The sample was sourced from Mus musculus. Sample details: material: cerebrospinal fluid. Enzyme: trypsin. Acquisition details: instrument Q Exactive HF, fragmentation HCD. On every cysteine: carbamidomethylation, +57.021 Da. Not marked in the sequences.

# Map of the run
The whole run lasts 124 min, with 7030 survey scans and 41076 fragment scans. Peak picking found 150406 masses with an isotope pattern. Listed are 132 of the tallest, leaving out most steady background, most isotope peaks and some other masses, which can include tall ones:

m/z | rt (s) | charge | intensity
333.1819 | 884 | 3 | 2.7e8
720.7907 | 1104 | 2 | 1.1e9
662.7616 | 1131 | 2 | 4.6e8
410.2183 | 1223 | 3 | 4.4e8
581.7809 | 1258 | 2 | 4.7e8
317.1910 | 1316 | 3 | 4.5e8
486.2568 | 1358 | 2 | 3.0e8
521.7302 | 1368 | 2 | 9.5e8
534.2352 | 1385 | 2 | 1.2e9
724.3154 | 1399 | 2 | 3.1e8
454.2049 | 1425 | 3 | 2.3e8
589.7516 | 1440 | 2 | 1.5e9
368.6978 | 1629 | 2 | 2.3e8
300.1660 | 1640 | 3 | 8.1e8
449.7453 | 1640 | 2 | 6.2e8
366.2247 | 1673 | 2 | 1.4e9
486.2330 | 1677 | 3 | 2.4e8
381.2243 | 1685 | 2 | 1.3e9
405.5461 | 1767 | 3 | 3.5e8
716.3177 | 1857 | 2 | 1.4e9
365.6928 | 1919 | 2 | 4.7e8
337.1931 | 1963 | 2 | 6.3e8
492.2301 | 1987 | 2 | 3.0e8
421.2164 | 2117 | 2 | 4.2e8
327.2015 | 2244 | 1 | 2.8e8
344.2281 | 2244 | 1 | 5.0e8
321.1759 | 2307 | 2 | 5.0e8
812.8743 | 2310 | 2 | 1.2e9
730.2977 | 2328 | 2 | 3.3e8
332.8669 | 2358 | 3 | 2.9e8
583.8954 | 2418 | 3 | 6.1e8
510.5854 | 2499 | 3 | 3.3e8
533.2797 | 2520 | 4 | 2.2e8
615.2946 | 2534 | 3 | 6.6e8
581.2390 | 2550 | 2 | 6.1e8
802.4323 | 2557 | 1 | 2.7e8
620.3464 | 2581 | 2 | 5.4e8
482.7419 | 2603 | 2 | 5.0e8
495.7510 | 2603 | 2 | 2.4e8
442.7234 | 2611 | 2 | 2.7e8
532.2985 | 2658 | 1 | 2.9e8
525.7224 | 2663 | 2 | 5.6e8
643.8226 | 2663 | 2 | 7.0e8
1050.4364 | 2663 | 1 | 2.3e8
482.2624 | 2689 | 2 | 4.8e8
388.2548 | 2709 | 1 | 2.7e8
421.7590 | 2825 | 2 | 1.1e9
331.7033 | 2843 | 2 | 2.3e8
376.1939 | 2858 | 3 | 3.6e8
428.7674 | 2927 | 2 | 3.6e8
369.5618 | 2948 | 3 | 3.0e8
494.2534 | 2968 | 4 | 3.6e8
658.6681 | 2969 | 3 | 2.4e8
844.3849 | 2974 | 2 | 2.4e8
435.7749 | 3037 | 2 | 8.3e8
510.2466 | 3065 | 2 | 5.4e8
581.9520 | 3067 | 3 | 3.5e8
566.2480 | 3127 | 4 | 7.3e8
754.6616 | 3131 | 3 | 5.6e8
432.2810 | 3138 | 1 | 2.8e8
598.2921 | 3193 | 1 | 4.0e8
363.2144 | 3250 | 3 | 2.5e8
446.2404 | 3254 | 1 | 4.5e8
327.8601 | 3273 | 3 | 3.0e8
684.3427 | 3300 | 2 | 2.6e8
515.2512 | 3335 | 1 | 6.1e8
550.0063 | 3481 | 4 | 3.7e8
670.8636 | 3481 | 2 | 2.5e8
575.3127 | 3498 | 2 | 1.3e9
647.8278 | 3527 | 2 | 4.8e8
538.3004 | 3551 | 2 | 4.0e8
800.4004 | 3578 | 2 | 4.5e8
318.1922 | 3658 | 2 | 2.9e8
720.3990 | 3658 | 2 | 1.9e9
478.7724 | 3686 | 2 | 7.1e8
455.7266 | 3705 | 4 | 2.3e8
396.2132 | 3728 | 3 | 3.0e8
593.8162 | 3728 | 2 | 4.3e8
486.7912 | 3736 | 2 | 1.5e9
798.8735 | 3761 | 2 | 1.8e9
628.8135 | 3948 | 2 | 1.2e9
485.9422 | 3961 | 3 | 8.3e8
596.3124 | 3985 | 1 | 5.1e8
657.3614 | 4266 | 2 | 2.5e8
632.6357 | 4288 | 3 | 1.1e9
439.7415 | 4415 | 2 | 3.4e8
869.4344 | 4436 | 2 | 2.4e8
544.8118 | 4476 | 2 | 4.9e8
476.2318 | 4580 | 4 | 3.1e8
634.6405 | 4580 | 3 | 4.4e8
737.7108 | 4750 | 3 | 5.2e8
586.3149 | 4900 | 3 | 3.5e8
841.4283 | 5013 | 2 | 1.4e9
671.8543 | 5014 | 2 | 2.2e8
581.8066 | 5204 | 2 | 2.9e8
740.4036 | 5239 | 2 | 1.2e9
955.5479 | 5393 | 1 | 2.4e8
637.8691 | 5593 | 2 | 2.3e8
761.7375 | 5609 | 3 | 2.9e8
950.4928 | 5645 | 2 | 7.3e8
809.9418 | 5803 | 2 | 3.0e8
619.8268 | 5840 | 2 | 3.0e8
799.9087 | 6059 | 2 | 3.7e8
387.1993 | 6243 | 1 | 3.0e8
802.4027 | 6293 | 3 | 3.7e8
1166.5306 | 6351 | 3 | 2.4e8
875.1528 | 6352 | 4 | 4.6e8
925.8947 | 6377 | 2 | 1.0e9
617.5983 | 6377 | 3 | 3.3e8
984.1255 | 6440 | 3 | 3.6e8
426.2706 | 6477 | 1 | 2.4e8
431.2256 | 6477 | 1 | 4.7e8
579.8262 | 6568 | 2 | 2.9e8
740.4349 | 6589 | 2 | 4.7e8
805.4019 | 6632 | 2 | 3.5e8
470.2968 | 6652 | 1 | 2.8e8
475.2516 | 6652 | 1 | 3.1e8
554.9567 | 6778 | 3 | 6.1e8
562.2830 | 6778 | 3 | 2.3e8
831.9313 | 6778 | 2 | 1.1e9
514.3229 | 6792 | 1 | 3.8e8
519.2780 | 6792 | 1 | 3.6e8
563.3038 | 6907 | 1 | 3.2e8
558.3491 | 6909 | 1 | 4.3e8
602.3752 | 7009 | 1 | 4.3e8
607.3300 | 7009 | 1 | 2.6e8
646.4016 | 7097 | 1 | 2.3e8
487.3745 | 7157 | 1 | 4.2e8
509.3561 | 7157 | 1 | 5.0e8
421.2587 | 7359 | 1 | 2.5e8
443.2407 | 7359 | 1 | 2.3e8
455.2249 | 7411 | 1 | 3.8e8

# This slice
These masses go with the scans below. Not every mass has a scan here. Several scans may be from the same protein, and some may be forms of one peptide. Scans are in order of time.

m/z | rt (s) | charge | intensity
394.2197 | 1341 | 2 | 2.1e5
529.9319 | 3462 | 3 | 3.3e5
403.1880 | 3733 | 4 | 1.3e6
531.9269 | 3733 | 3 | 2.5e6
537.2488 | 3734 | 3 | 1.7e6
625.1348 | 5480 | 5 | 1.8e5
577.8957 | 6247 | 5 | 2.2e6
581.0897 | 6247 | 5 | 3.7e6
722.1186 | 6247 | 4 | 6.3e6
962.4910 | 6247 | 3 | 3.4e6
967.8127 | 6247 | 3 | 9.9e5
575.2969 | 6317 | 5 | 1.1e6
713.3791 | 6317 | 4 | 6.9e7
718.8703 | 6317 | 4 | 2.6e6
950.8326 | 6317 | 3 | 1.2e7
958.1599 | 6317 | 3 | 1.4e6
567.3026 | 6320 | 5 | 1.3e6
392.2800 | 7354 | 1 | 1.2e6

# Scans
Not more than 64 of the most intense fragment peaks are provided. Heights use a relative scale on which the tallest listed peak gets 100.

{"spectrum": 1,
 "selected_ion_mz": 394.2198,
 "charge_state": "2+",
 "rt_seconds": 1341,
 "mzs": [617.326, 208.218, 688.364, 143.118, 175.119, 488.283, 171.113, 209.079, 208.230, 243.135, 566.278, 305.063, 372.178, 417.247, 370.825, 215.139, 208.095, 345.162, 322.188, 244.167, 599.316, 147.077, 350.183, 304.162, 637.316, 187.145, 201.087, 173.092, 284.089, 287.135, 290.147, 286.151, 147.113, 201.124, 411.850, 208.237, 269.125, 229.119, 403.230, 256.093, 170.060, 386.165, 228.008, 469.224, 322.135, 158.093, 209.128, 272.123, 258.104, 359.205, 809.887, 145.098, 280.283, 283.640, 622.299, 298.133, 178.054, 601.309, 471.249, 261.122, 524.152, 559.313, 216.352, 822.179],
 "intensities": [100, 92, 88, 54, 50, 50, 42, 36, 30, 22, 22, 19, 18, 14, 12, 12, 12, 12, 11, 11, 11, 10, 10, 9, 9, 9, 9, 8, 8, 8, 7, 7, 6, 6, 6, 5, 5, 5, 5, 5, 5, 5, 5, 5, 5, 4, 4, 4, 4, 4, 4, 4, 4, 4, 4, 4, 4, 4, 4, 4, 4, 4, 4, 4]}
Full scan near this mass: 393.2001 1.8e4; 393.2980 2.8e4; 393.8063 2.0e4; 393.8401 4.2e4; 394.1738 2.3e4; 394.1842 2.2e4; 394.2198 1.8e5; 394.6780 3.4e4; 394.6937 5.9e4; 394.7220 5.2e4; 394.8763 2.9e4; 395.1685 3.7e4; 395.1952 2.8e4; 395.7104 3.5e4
Peak assignments: y1 +R at 175.119 | y2 +E at 304.162 | y3 +L at 417.247 | y4 +A at 488.283 | y5 +E at 617.326 | y6 +A at 688.364 | b2 +VA at 171.113 | y1-NH3 at 158.093 | y2-H2O at 286.151 | y2-NH3 at 287.135 | y5-H2O at 599.316 | a2 at 143.118 | internal AE-CO at 173.092 | internal AE at 201.087 | internal LE-CO at 215.139 | internal LE at 243.135 | internal AEA at 272.123
Potential peptides:
1. VAEALER: very high
From: a variant or close relative of Hemoglobin subunit alpha (Hba, P01942)

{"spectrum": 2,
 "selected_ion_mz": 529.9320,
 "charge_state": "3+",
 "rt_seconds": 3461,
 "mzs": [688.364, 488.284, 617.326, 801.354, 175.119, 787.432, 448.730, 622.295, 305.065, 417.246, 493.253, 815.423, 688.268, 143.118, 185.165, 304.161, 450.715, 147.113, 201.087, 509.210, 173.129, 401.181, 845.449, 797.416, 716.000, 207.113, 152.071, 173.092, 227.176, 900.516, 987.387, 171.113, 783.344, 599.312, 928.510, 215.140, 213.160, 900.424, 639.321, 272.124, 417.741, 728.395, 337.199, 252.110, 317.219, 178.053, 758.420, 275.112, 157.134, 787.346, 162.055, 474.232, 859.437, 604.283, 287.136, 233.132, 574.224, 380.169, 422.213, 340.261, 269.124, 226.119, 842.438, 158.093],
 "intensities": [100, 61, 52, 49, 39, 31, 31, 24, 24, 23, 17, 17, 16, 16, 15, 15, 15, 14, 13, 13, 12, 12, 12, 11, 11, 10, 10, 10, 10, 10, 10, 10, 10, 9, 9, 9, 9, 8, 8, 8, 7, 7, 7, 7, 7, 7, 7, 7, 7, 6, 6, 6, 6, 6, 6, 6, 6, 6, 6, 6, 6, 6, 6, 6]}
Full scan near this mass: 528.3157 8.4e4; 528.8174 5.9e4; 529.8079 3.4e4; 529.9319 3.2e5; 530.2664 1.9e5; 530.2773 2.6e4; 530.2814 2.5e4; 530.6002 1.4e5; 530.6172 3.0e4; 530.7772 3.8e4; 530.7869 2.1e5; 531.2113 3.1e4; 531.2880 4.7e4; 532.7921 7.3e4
Peak assignments: no assignments
Potential peptides: unassigned

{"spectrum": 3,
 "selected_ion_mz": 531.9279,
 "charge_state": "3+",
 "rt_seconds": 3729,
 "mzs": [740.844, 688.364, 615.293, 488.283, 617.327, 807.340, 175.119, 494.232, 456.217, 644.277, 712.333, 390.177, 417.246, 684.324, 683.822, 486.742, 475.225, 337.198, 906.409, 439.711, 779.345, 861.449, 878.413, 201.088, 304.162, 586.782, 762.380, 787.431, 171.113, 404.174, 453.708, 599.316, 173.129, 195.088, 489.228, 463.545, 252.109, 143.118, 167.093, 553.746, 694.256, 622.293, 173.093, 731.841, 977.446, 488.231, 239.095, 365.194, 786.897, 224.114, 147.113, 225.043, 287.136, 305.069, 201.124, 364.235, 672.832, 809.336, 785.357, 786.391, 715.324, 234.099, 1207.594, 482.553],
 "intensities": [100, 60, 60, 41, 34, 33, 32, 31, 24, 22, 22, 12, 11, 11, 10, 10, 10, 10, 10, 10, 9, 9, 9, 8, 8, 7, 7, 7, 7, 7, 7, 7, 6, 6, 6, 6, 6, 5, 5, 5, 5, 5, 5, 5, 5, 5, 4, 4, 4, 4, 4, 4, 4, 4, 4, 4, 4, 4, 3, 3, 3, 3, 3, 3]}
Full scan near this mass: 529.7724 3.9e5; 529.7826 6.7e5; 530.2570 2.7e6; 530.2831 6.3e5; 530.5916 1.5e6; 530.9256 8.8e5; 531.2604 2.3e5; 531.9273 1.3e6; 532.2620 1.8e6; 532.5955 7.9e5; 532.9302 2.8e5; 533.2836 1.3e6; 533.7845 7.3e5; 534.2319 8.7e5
Compared with scan 1, this peptide measures about 806.34 Da heavier. Recurring here: that scan's y1, y2, y3, y4, y5 and y6. Shifted by that mass: that scan's b2 to 977.446 (b10 here).
Peak assignments: y1 +R at 175.119 | y2 +E at 304.162 | y3 +L at 417.246 | y4 +A at 488.283 | y5 +E at 617.327 | y6 +A at 688.364 | y7 +V at 787.431 | y10++ +AE[Cation:Na]Y at 586.782 | y11++ +G at 615.293 | y12++ +H at 683.822 | y12+++ at 456.217 | y13++ +G at 712.333 | y13+++ at 475.225 | y14++ +G at 740.844 | y14+++ at 494.232 | b2 +IG at 171.113 | b4 +GH at 365.194 | b7 +GAE[Cation:Na] at 644.277 | b8 +Y at 807.340 | b8++ at 404.174 | b9 +V at 906.409 | b9++ at 453.708 | b10 +A at 977.446 | b10++ at 489.228 | b11++ +E at 553.746 | y2-NH3 at 287.136 | y5-H2O at 599.316 | y14-H2O++ at 731.841 | a2 at 143.118 | a4 at 337.198 | a8 at 779.345 | a9 at 878.413 | internal GH-CO at 167.093 | internal AE-CO at 173.093 | internal GH at 195.088 | internal AE at 201.088 | internal GGH at 252.109 | y12++ 13C at 684.324
Potential peptides:
1. IGGHGAEYVAEALER with a sodium ion in place of a proton (+21.982 Da); the site is not settled: high
From: a variant or close relative of Hemoglobin subunit alpha (Hba, P01942)

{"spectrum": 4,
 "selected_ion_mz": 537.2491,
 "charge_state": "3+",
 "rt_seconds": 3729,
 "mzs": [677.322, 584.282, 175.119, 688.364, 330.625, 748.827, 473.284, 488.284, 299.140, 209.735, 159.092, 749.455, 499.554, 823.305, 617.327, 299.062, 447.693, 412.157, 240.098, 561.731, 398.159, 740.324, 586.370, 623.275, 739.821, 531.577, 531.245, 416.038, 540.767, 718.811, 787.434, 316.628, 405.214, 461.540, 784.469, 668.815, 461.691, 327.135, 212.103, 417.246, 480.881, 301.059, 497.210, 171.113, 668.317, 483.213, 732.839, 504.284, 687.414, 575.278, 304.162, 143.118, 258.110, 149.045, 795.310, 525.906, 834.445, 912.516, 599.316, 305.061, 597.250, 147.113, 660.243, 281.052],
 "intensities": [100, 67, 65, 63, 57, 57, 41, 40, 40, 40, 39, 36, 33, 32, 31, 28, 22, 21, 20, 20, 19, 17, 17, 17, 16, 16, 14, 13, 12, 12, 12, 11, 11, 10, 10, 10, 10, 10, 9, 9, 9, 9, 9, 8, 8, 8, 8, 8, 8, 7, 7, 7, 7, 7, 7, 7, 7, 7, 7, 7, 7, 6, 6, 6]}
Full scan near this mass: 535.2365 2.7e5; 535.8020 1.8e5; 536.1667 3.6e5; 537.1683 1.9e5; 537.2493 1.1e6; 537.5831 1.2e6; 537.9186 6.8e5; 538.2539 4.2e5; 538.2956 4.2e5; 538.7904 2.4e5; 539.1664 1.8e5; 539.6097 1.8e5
Relative to scan 3, the neutral mass is about 15.96 Da heavier. The peaks in common include that scan's b2, y1, y2, y3, y4, y5, y6 and y7. Shifted by that mass, divided by the ion's charge: that scan's b7 to 660.243, b8 to 823.305, b8++ to 412.157, b9++ to 461.691, b10++ to 497.210.
Peak assignments: y1 +R at 175.119 | y2 +E at 304.162 | y3 +L at 417.246 | y4 +A at 488.284 | y5 +E at 617.327 | y6 +A at 688.364 | y7 +V at 787.434 | y11++ at 623.275 | y12+++ +H at 461.540 | y14++ +GG at 748.827 | y14+++ at 499.554 | b2 +IG at 171.113 | b7 at 660.243 | b7++ at 330.625 | b8 +Y at 823.305 | b8++ at 412.157 | b9++ +V at 461.691 | b10++ +A at 497.210 | b11++ +E at 561.731 | b12++ +A at 597.250 | y5-H2O at 599.316 | y14-H2O++ at 739.821 | a2 at 143.118 | a8 at 795.310 | precursor-H2O+++ at 531.245 | precursor-NH3+++ at 531.577 | y14-H2O++ 13C at 740.324
Potential peptides:
1. IGGHGAEYVAEALER, carrying a calcium ion in place of two protons (+37.947 Da) at an undetermined site: high
From: a variant or close relative of Hemoglobin subunit alpha (Hba, P01942)

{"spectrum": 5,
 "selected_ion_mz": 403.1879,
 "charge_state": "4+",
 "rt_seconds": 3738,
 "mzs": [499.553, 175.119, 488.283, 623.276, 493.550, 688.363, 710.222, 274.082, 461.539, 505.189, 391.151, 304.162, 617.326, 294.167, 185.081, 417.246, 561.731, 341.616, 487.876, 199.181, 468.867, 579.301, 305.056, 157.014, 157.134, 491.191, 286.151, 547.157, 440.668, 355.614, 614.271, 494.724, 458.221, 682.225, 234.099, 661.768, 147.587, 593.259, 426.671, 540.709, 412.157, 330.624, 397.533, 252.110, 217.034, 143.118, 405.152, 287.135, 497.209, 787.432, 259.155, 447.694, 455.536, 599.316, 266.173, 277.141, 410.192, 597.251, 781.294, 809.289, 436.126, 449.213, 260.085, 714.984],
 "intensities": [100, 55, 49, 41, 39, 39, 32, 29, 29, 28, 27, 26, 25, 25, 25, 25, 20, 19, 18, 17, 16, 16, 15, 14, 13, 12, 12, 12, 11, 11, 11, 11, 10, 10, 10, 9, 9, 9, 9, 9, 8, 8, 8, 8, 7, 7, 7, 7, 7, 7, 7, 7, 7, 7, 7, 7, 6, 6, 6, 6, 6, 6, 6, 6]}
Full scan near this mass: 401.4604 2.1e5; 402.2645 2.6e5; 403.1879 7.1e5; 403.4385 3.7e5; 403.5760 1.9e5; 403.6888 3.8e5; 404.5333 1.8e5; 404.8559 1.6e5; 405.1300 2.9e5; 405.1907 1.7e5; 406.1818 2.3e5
Same neutral mass as scan 4, at another charge and at about the same time. Shared peaks include scan 4's y3, y4, y5, y6, y7, y11++, y12+++ and y14+++.
Peak assignments: y1 +R at 175.119 | y2 +E at 304.162 | y3 +L at 417.246 | y4 +A at 488.283 | y5 +E at 617.326 | y6 +A at 688.363 | y7 +V at 787.432 | y11++ at 623.276 | y12+++ +H at 461.539 | y14+++ +GG at 499.553 | b7++ at 330.624 | b8++ +Y at 412.157 | b10++ +VA at 497.209 | b11++ +E at 561.731 | b12++ +A at 597.251 | y2-H2O at 286.151 | y2-NH3 at 287.135 | y5-H2O at 599.316 | y11-H2O++ at 614.271 | a2 at 143.118 | internal GGH at 252.110
Potential peptides:
1. IGGHGAEYVAEALER with a calcium ion in place of two protons (+37.947 Da); the site is not settled: high
From: a variant or close relative of Hemoglobin subunit alpha (Hba, P01942)

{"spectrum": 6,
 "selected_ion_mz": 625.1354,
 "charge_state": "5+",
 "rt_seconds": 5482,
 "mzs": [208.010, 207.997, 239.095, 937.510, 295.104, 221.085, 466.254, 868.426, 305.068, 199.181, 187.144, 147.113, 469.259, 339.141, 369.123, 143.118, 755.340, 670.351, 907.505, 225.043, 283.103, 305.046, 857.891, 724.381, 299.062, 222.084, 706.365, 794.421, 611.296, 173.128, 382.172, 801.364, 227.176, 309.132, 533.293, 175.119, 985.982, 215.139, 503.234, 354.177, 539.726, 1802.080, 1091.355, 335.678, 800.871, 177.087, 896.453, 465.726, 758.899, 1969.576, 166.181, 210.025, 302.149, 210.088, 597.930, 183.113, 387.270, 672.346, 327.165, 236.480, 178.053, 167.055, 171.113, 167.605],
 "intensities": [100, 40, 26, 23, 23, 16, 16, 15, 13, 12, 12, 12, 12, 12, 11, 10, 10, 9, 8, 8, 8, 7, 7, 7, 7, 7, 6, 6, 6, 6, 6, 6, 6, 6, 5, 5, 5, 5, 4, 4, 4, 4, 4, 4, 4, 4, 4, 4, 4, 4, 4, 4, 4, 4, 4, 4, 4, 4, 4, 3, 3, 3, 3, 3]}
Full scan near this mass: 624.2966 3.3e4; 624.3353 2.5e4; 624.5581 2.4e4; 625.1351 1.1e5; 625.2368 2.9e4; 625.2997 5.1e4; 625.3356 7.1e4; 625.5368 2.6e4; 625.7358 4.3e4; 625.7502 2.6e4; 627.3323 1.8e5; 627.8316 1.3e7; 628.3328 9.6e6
Peak assignments: y1 +K at 147.113 | y5 at 533.293 | y6 +H at 670.351 | y6++ at 335.678 | y9 +PAV at 937.510 | y9++ at 469.259 | b2 +LL at 227.176 | b5 +SHC at 611.296 | b6 +L at 724.381 | y6-NH3++ at 327.165 | b6-H2O at 706.365 | a2 at 199.181
Potential peptides:
1. LLSHCLLVTLARHHPADFTPAVHASLDK selected as M+2: high
From: a variant or close relative of Hemoglobin subunit alpha (Hba, P01942)

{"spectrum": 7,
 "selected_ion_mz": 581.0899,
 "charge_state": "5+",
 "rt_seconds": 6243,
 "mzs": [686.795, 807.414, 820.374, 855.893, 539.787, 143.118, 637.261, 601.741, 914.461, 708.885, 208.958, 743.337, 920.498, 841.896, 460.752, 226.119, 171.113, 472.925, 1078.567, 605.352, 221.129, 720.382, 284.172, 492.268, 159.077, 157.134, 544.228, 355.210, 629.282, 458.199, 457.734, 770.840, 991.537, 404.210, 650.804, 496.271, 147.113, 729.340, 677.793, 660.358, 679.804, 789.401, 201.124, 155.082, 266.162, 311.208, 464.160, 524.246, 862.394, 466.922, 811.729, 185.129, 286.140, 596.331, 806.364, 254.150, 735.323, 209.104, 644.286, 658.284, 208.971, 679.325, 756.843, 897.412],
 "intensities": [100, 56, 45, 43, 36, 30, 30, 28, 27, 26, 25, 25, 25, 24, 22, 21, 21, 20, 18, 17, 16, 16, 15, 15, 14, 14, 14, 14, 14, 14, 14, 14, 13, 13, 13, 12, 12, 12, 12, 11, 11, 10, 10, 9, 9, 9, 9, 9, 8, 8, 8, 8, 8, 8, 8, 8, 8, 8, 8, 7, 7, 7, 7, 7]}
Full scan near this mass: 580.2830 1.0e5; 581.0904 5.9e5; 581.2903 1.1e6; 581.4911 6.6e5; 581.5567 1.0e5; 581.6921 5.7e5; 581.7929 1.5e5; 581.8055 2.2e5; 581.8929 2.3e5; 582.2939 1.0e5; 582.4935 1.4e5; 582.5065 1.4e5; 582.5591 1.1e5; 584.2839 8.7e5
Peak assignments: y1 +K at 147.113 | y2 +H at 284.172 | y3 +A at 355.210 | y4 +H at 492.268 | y5 +L at 605.352 | y6 +D at 720.382 | y7 +S at 807.414 | y7++ at 404.210 | y8 +L at 920.498 | y8++ at 460.752 | y9 +A at 991.537 | y9++ at 496.271 | y10 +S at 1078.567 | y10++ at 539.787 | y11++ +L at 596.331 | y13++ +GA at 660.358 | y14++ +P at 708.885 | y14+++ at 472.925 | b2 +VA at 171.113 | b3 +D at 286.140 | b14++ at 686.795 | b15++ +L at 743.337 | b17++ +PG at 820.374 | b18++ +A at 855.893 | y2-H2O at 266.162 | y7-H2O at 789.401 | b14-H2O++ at 677.793 | a2 at 143.118 | internal PG at 155.082 | internal AL-CO at 157.134 | internal SA at 159.077 | internal AL at 185.129 | internal LS at 201.124 | internal HA at 209.104 | internal PGA at 226.119
Potential peptides:
1. VADALANAAGHLDDLPGALSALSDLHAHK plus a calcium ion in place of two protons (+37.947 Da), site not determined: high
From: a variant or close relative of Hemoglobin subunit alpha (Hba, P01942)

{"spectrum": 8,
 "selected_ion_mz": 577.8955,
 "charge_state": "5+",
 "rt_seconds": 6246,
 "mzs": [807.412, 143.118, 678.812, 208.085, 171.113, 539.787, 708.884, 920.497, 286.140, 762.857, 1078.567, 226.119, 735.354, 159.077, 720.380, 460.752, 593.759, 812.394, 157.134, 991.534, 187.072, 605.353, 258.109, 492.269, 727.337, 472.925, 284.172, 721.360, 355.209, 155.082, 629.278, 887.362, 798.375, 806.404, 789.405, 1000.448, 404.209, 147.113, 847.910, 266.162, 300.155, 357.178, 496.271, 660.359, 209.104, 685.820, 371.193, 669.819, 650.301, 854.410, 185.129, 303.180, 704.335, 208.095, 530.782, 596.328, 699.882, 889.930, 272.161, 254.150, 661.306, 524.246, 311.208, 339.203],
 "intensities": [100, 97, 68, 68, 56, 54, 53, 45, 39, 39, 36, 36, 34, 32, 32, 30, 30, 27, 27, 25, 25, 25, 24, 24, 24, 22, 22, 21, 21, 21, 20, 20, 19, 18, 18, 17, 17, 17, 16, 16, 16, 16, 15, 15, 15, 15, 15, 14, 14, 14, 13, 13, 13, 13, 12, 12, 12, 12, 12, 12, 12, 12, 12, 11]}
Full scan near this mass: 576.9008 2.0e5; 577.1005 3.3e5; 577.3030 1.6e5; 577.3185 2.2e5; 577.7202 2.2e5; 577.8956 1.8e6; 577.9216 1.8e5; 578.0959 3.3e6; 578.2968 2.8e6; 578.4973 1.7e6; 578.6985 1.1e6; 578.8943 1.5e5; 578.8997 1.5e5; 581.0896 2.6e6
Relative to scan 7, this peptide measures about 15.97 Da lighter. Shared peaks include that scan's y9, y9++, y10, y10++, y11++, y13++, y14++ and y14+++. Shifted by that mass, divided by the ion's charge: that scan's b14++ to 678.812, b15++ to 735.354, b17++ to 812.394, b18++ to 847.910.
Peak assignments: y1 +K at 147.113 | y2 +H at 284.172 | y3 +A at 355.209 | y4 +H at 492.269 | y5 +L at 605.353 | y5++ at 303.180 | y6 +D at 720.380 | y7 +S at 807.412 | y7++ at 404.209 | y8 +L at 920.497 | y8++ at 460.752 | y9 +A at 991.534 | y9++ at 496.271 | y10 +S at 1078.567 | y10++ at 539.787 | y11++ +L at 596.328 | y13++ +GA at 660.359 | y14++ +P at 708.884 | y14+++ at 472.925 | b2 +VA at 171.113 | b3 +D at 286.140 | b4 +A at 357.178 | b14++ at 678.812 | b15++ +L at 735.354 | b17++ +PG at 812.394 | b18++ +A at 847.910 | y2-H2O at 266.162 | y7-H2O at 789.405 | y10-H2O++ at 530.782 | y14-H2O++ at 699.882 | a2 at 143.118 | internal PG at 155.082 | internal AL-CO at 157.134 | internal SA at 159.077 | internal AL at 185.129 | internal AD at 187.072 | internal HA at 209.104 | internal PGA at 226.119 | internal ALS-H2O at 254.150 | internal ADA at 258.109 | internal ALS at 272.161 | internal DAL at 300.155 | internal LPGA at 339.203 | internal ADAL at 371.193
Potential peptides:
1. VADALANAAGHLDDLPGALSALSDLHAHK with a sodium ion in place of a proton (+21.982 Da) (unlocalised): high
From: a variant or close relative of Hemoglobin subunit alpha (Hba, P01942)

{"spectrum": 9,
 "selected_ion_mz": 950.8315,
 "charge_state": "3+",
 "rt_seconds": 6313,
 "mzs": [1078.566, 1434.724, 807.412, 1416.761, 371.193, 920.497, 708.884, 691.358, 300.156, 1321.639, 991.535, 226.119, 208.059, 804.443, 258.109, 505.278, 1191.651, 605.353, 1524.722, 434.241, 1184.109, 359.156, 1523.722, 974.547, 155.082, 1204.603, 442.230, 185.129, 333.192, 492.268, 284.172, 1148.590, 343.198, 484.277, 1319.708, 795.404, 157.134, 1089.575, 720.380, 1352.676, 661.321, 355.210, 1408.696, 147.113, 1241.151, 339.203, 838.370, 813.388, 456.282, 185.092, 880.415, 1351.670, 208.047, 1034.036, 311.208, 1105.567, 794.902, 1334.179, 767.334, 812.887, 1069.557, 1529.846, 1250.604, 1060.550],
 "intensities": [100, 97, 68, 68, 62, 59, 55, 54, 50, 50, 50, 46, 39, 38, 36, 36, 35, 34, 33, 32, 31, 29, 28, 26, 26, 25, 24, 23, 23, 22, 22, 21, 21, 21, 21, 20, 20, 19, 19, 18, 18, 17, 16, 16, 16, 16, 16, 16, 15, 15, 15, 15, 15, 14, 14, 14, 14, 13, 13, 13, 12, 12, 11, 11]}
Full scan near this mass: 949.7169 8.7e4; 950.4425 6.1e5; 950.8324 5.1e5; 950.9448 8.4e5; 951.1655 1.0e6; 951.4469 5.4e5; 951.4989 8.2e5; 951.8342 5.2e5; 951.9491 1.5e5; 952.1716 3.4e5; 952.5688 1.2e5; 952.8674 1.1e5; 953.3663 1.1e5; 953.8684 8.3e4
Peak assignments: y1 +K at 147.113 | y2 +H at 284.172 | y3 +A at 355.210 | y4 +H at 492.268 | y5 +L at 605.353 | y6 +D at 720.380 | y7 +S at 807.412 | y8 +L at 920.497 | y9 +A at 991.535 | y10 +S at 1078.566 | y11 +L at 1191.651 | y13 +GA at 1319.708 | y14 +P at 1416.761 | y14++ at 708.884 | y15 +L at 1529.846 | y20++ at 1034.036 | y21++ +A at 1069.557 | y23++ +SA at 1148.590 | y24++ +A at 1184.109 | b2 +IA at 185.129 | b3 +D at 300.156 | b4 +A at 371.193 | b5 +L at 484.277 | b14 at 1321.639 | b14++ at 661.321 | b15 +L at 1434.724 | b17++ +PG at 794.902 | y10-H2O at 1060.550 | a2 at 157.134 | a4 at 343.198 | a5 at 456.282 | internal PG at 155.082 | internal PGA at 226.119 | internal ADA at 258.109 | internal LPGA at 339.203 | b17++ 13C at 795.404
Potential peptides:
1. IADALASAAGHLDDLPGALSALSDLHAHK: very high
From: a variant or close relative of Hemoglobin subunit alpha (Hba, P01942)

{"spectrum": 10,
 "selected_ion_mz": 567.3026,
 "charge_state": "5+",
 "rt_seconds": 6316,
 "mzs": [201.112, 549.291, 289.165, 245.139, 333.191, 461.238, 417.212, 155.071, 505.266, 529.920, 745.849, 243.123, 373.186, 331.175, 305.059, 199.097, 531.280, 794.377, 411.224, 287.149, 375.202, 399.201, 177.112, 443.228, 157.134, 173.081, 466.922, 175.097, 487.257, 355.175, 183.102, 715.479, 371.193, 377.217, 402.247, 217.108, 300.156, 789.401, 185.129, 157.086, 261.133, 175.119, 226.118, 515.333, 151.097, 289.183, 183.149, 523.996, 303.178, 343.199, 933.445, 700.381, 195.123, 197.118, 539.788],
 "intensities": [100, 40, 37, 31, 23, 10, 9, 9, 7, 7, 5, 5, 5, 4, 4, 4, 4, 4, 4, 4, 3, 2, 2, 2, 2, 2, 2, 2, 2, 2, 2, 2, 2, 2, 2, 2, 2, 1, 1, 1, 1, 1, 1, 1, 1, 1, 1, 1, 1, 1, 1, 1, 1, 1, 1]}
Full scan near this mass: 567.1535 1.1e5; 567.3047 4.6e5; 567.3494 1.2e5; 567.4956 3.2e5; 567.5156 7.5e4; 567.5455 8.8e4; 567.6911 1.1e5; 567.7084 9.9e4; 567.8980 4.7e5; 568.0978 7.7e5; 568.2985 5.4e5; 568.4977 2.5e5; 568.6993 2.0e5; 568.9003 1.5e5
Peak assignments: y5++ at 303.178 | y10++ at 539.788 | b2 +IA at 185.129 | b3 +D at 300.156 | b4 +A at 371.193 | y7-H2O at 789.401 | a2 at 157.134 | a4 at 343.199
Potential peptides:
1. IADALASAAGHLDD[Dehydrated]LPGALSALSDLHAHK: very low
2. IADALASAAGHLD[Dehydrated]DLPGALSALSDLHAHK: very low
3. IADALASAAGHLDDLPGALSALSD[Dehydrated]LHAHK: very low
From: a variant or close relative of Hemoglobin subunit alpha (Hba, P01942), if the peptide is right

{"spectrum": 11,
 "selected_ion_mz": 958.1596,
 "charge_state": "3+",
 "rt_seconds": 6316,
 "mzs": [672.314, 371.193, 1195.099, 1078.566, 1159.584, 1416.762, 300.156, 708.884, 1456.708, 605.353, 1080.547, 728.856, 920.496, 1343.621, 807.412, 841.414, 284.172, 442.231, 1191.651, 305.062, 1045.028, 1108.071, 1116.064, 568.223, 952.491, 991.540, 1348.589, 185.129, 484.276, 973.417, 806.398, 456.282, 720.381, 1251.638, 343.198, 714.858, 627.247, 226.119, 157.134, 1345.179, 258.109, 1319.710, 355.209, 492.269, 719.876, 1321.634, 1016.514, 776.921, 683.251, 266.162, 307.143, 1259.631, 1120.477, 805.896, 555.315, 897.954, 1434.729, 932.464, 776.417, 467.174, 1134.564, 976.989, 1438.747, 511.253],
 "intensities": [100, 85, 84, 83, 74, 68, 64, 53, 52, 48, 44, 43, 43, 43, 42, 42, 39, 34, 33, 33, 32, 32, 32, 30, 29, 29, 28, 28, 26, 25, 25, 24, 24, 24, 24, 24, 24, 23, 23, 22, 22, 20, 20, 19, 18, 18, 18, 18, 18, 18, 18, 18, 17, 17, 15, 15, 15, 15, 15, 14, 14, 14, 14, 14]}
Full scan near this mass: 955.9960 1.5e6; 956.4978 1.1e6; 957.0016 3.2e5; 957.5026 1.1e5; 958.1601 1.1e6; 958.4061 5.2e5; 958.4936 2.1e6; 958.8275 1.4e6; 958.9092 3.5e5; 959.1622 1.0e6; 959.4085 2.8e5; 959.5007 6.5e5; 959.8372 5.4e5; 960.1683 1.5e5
Relative to scan 9, this peptide measures about 21.98 Da heavier. Shared peaks include scan 9's y7, y8, y9, y10, y11, y13, y14 and y14++. Shifted by that mass, divided by the ion's charge: scan 9's b14 to 1343.621, b14++ to 672.314, b15 to 1456.708, b17++ to 805.896, y20++ to 1045.028.
Peak assignments: y2 +HK at 284.172 | y3 +A at 355.209 | y4 +H at 492.269 | y5 +L at 605.353 | y6 +D at 720.381 | y7 +S at 807.412 | y8 +L at 920.496 | y9 +A at 991.540 | y10 +S at 1078.566 | y11 +L at 1191.651 | y13 +GA at 1319.710 | y14 +P at 1416.762 | y14++ at 708.884 | y19++ at 1016.514 | y20++ +G at 1045.028 | y21++ +A at 1080.547 | y22++ +A at 1116.064 | y23++ +S at 1159.584 | y24++ +A at 1195.099 | y25++ +L at 1251.638 | b2 +IA at 185.129 | b3 +D at 300.156 | b4 +A at 371.193 | b5 +L at 484.276 | b6 +A at 555.315 | b14 at 1343.621 | b14++ at 672.314 | b15 +L at 1456.708 | b15++ at 728.856 | b17++ +PG at 805.896 | b18++ +A at 841.414 | b19++ +L at 897.954 | b21++ +SA at 976.989 | b24++ +LSD at 1134.564 | b26++ +LH at 1259.631 | y2-H2O at 266.162 | b20-H2O++ at 932.464 | a2 at 157.134 | a4 at 343.198 | a5 at 456.282 | precursor-NH3+++ at 952.491 | internal PGA at 226.119 | internal ADA at 258.109 | b17++ 13C at 806.398
Potential peptides:
1. IADALASAAGHLDDLPGALSALSDLHAHK + a sodium ion in place of a proton (+21.982 Da) (site open): high
From: a variant or close relative of Hemoglobin subunit alpha (Hba, P01942)

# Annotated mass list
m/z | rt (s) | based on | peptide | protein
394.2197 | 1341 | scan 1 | VAEALER | a variant or close relative of Hba
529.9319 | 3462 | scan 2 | unassigned | -
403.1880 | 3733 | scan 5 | IGGHGAEYVAEALER, carrying a calcium ion in place of two protons (+37.947 Da) at an undetermined site | a variant or close relative of Hba
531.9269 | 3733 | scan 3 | IGGHGAEYVAEALER with a sodium ion in place of a proton (+21.982 Da); the site is not settled | a variant or close relative of Hba
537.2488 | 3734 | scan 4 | IGGHGAEYVAEALER and a calcium ion in place of two protons (+37.947 Da), position not fixed by the fragments | a variant or close relative of Hba
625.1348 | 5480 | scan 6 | LLSHCLLVTLARHHPADFTPAVHASLDK selected as M+2 | a variant or close relative of Hba
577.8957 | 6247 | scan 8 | VADALANAAGHLDDLPGALSALSDLHAHK and a sodium ion in place of a proton (+21.982 Da), position not fixed by the fragments | a variant or close relative of Hba
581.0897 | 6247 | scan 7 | VADALANAAGHLDDLPGALSALSDLHAHK with a calcium ion in place of two protons (+37.947 Da) (unlocalised) | a variant or close relative of Hba
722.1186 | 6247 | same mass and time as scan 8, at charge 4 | VADALANAAGHLDDLPGALSALSDLHAHK with a sodium ion in place of a proton (+21.982 Da); the site is not settled | a variant or close relative of Hba
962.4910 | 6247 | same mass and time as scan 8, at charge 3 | VADALANAAGHLDDLPGALSALSDLHAHK with a sodium ion in place of a proton (+21.982 Da); the site is not settled | a variant or close relative of Hba
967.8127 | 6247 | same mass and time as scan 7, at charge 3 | VADALANAAGHLDDLPGALSALSDLHAHK + a calcium ion in place of two protons (+37.947 Da) (site open) | a variant or close relative of Hba
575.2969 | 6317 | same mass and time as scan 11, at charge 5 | IADALASAAGHLDDLPGALSALSDLHAHK plus a sodium ion in place of a proton (+21.982 Da), site not determined | a variant or close relative of Hba
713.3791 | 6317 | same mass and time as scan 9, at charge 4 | IADALASAAGHLDDLPGALSALSDLHAHK | a variant or close relative of Hba
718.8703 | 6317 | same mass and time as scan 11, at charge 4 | IADALASAAGHLDDLPGALSALSDLHAHK + a sodium ion in place of a proton (+21.982 Da) (site open) | a variant or close relative of Hba
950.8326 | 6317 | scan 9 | IADALASAAGHLDDLPGALSALSDLHAHK | a variant or close relative of Hba
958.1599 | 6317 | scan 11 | IADALASAAGHLDDLPGALSALSDLHAHK plus a sodium ion in place of a proton (+21.982 Da), site not determined | a variant or close relative of Hba
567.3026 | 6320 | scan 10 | IADALASAAGHLDD[Dehydrated]LPGALSALSDLHAHK (only a guess) | a variant or close relative of Hba, if the peptide is right
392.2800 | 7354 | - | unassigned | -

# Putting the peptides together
- Scans 1, 3, 4, 5, 6, 7, 8, 9 and 11: 5 peptides of Hemoglobin subunit alpha (Hba, P01942) or of its close relatives. Scan 10 may belong here too.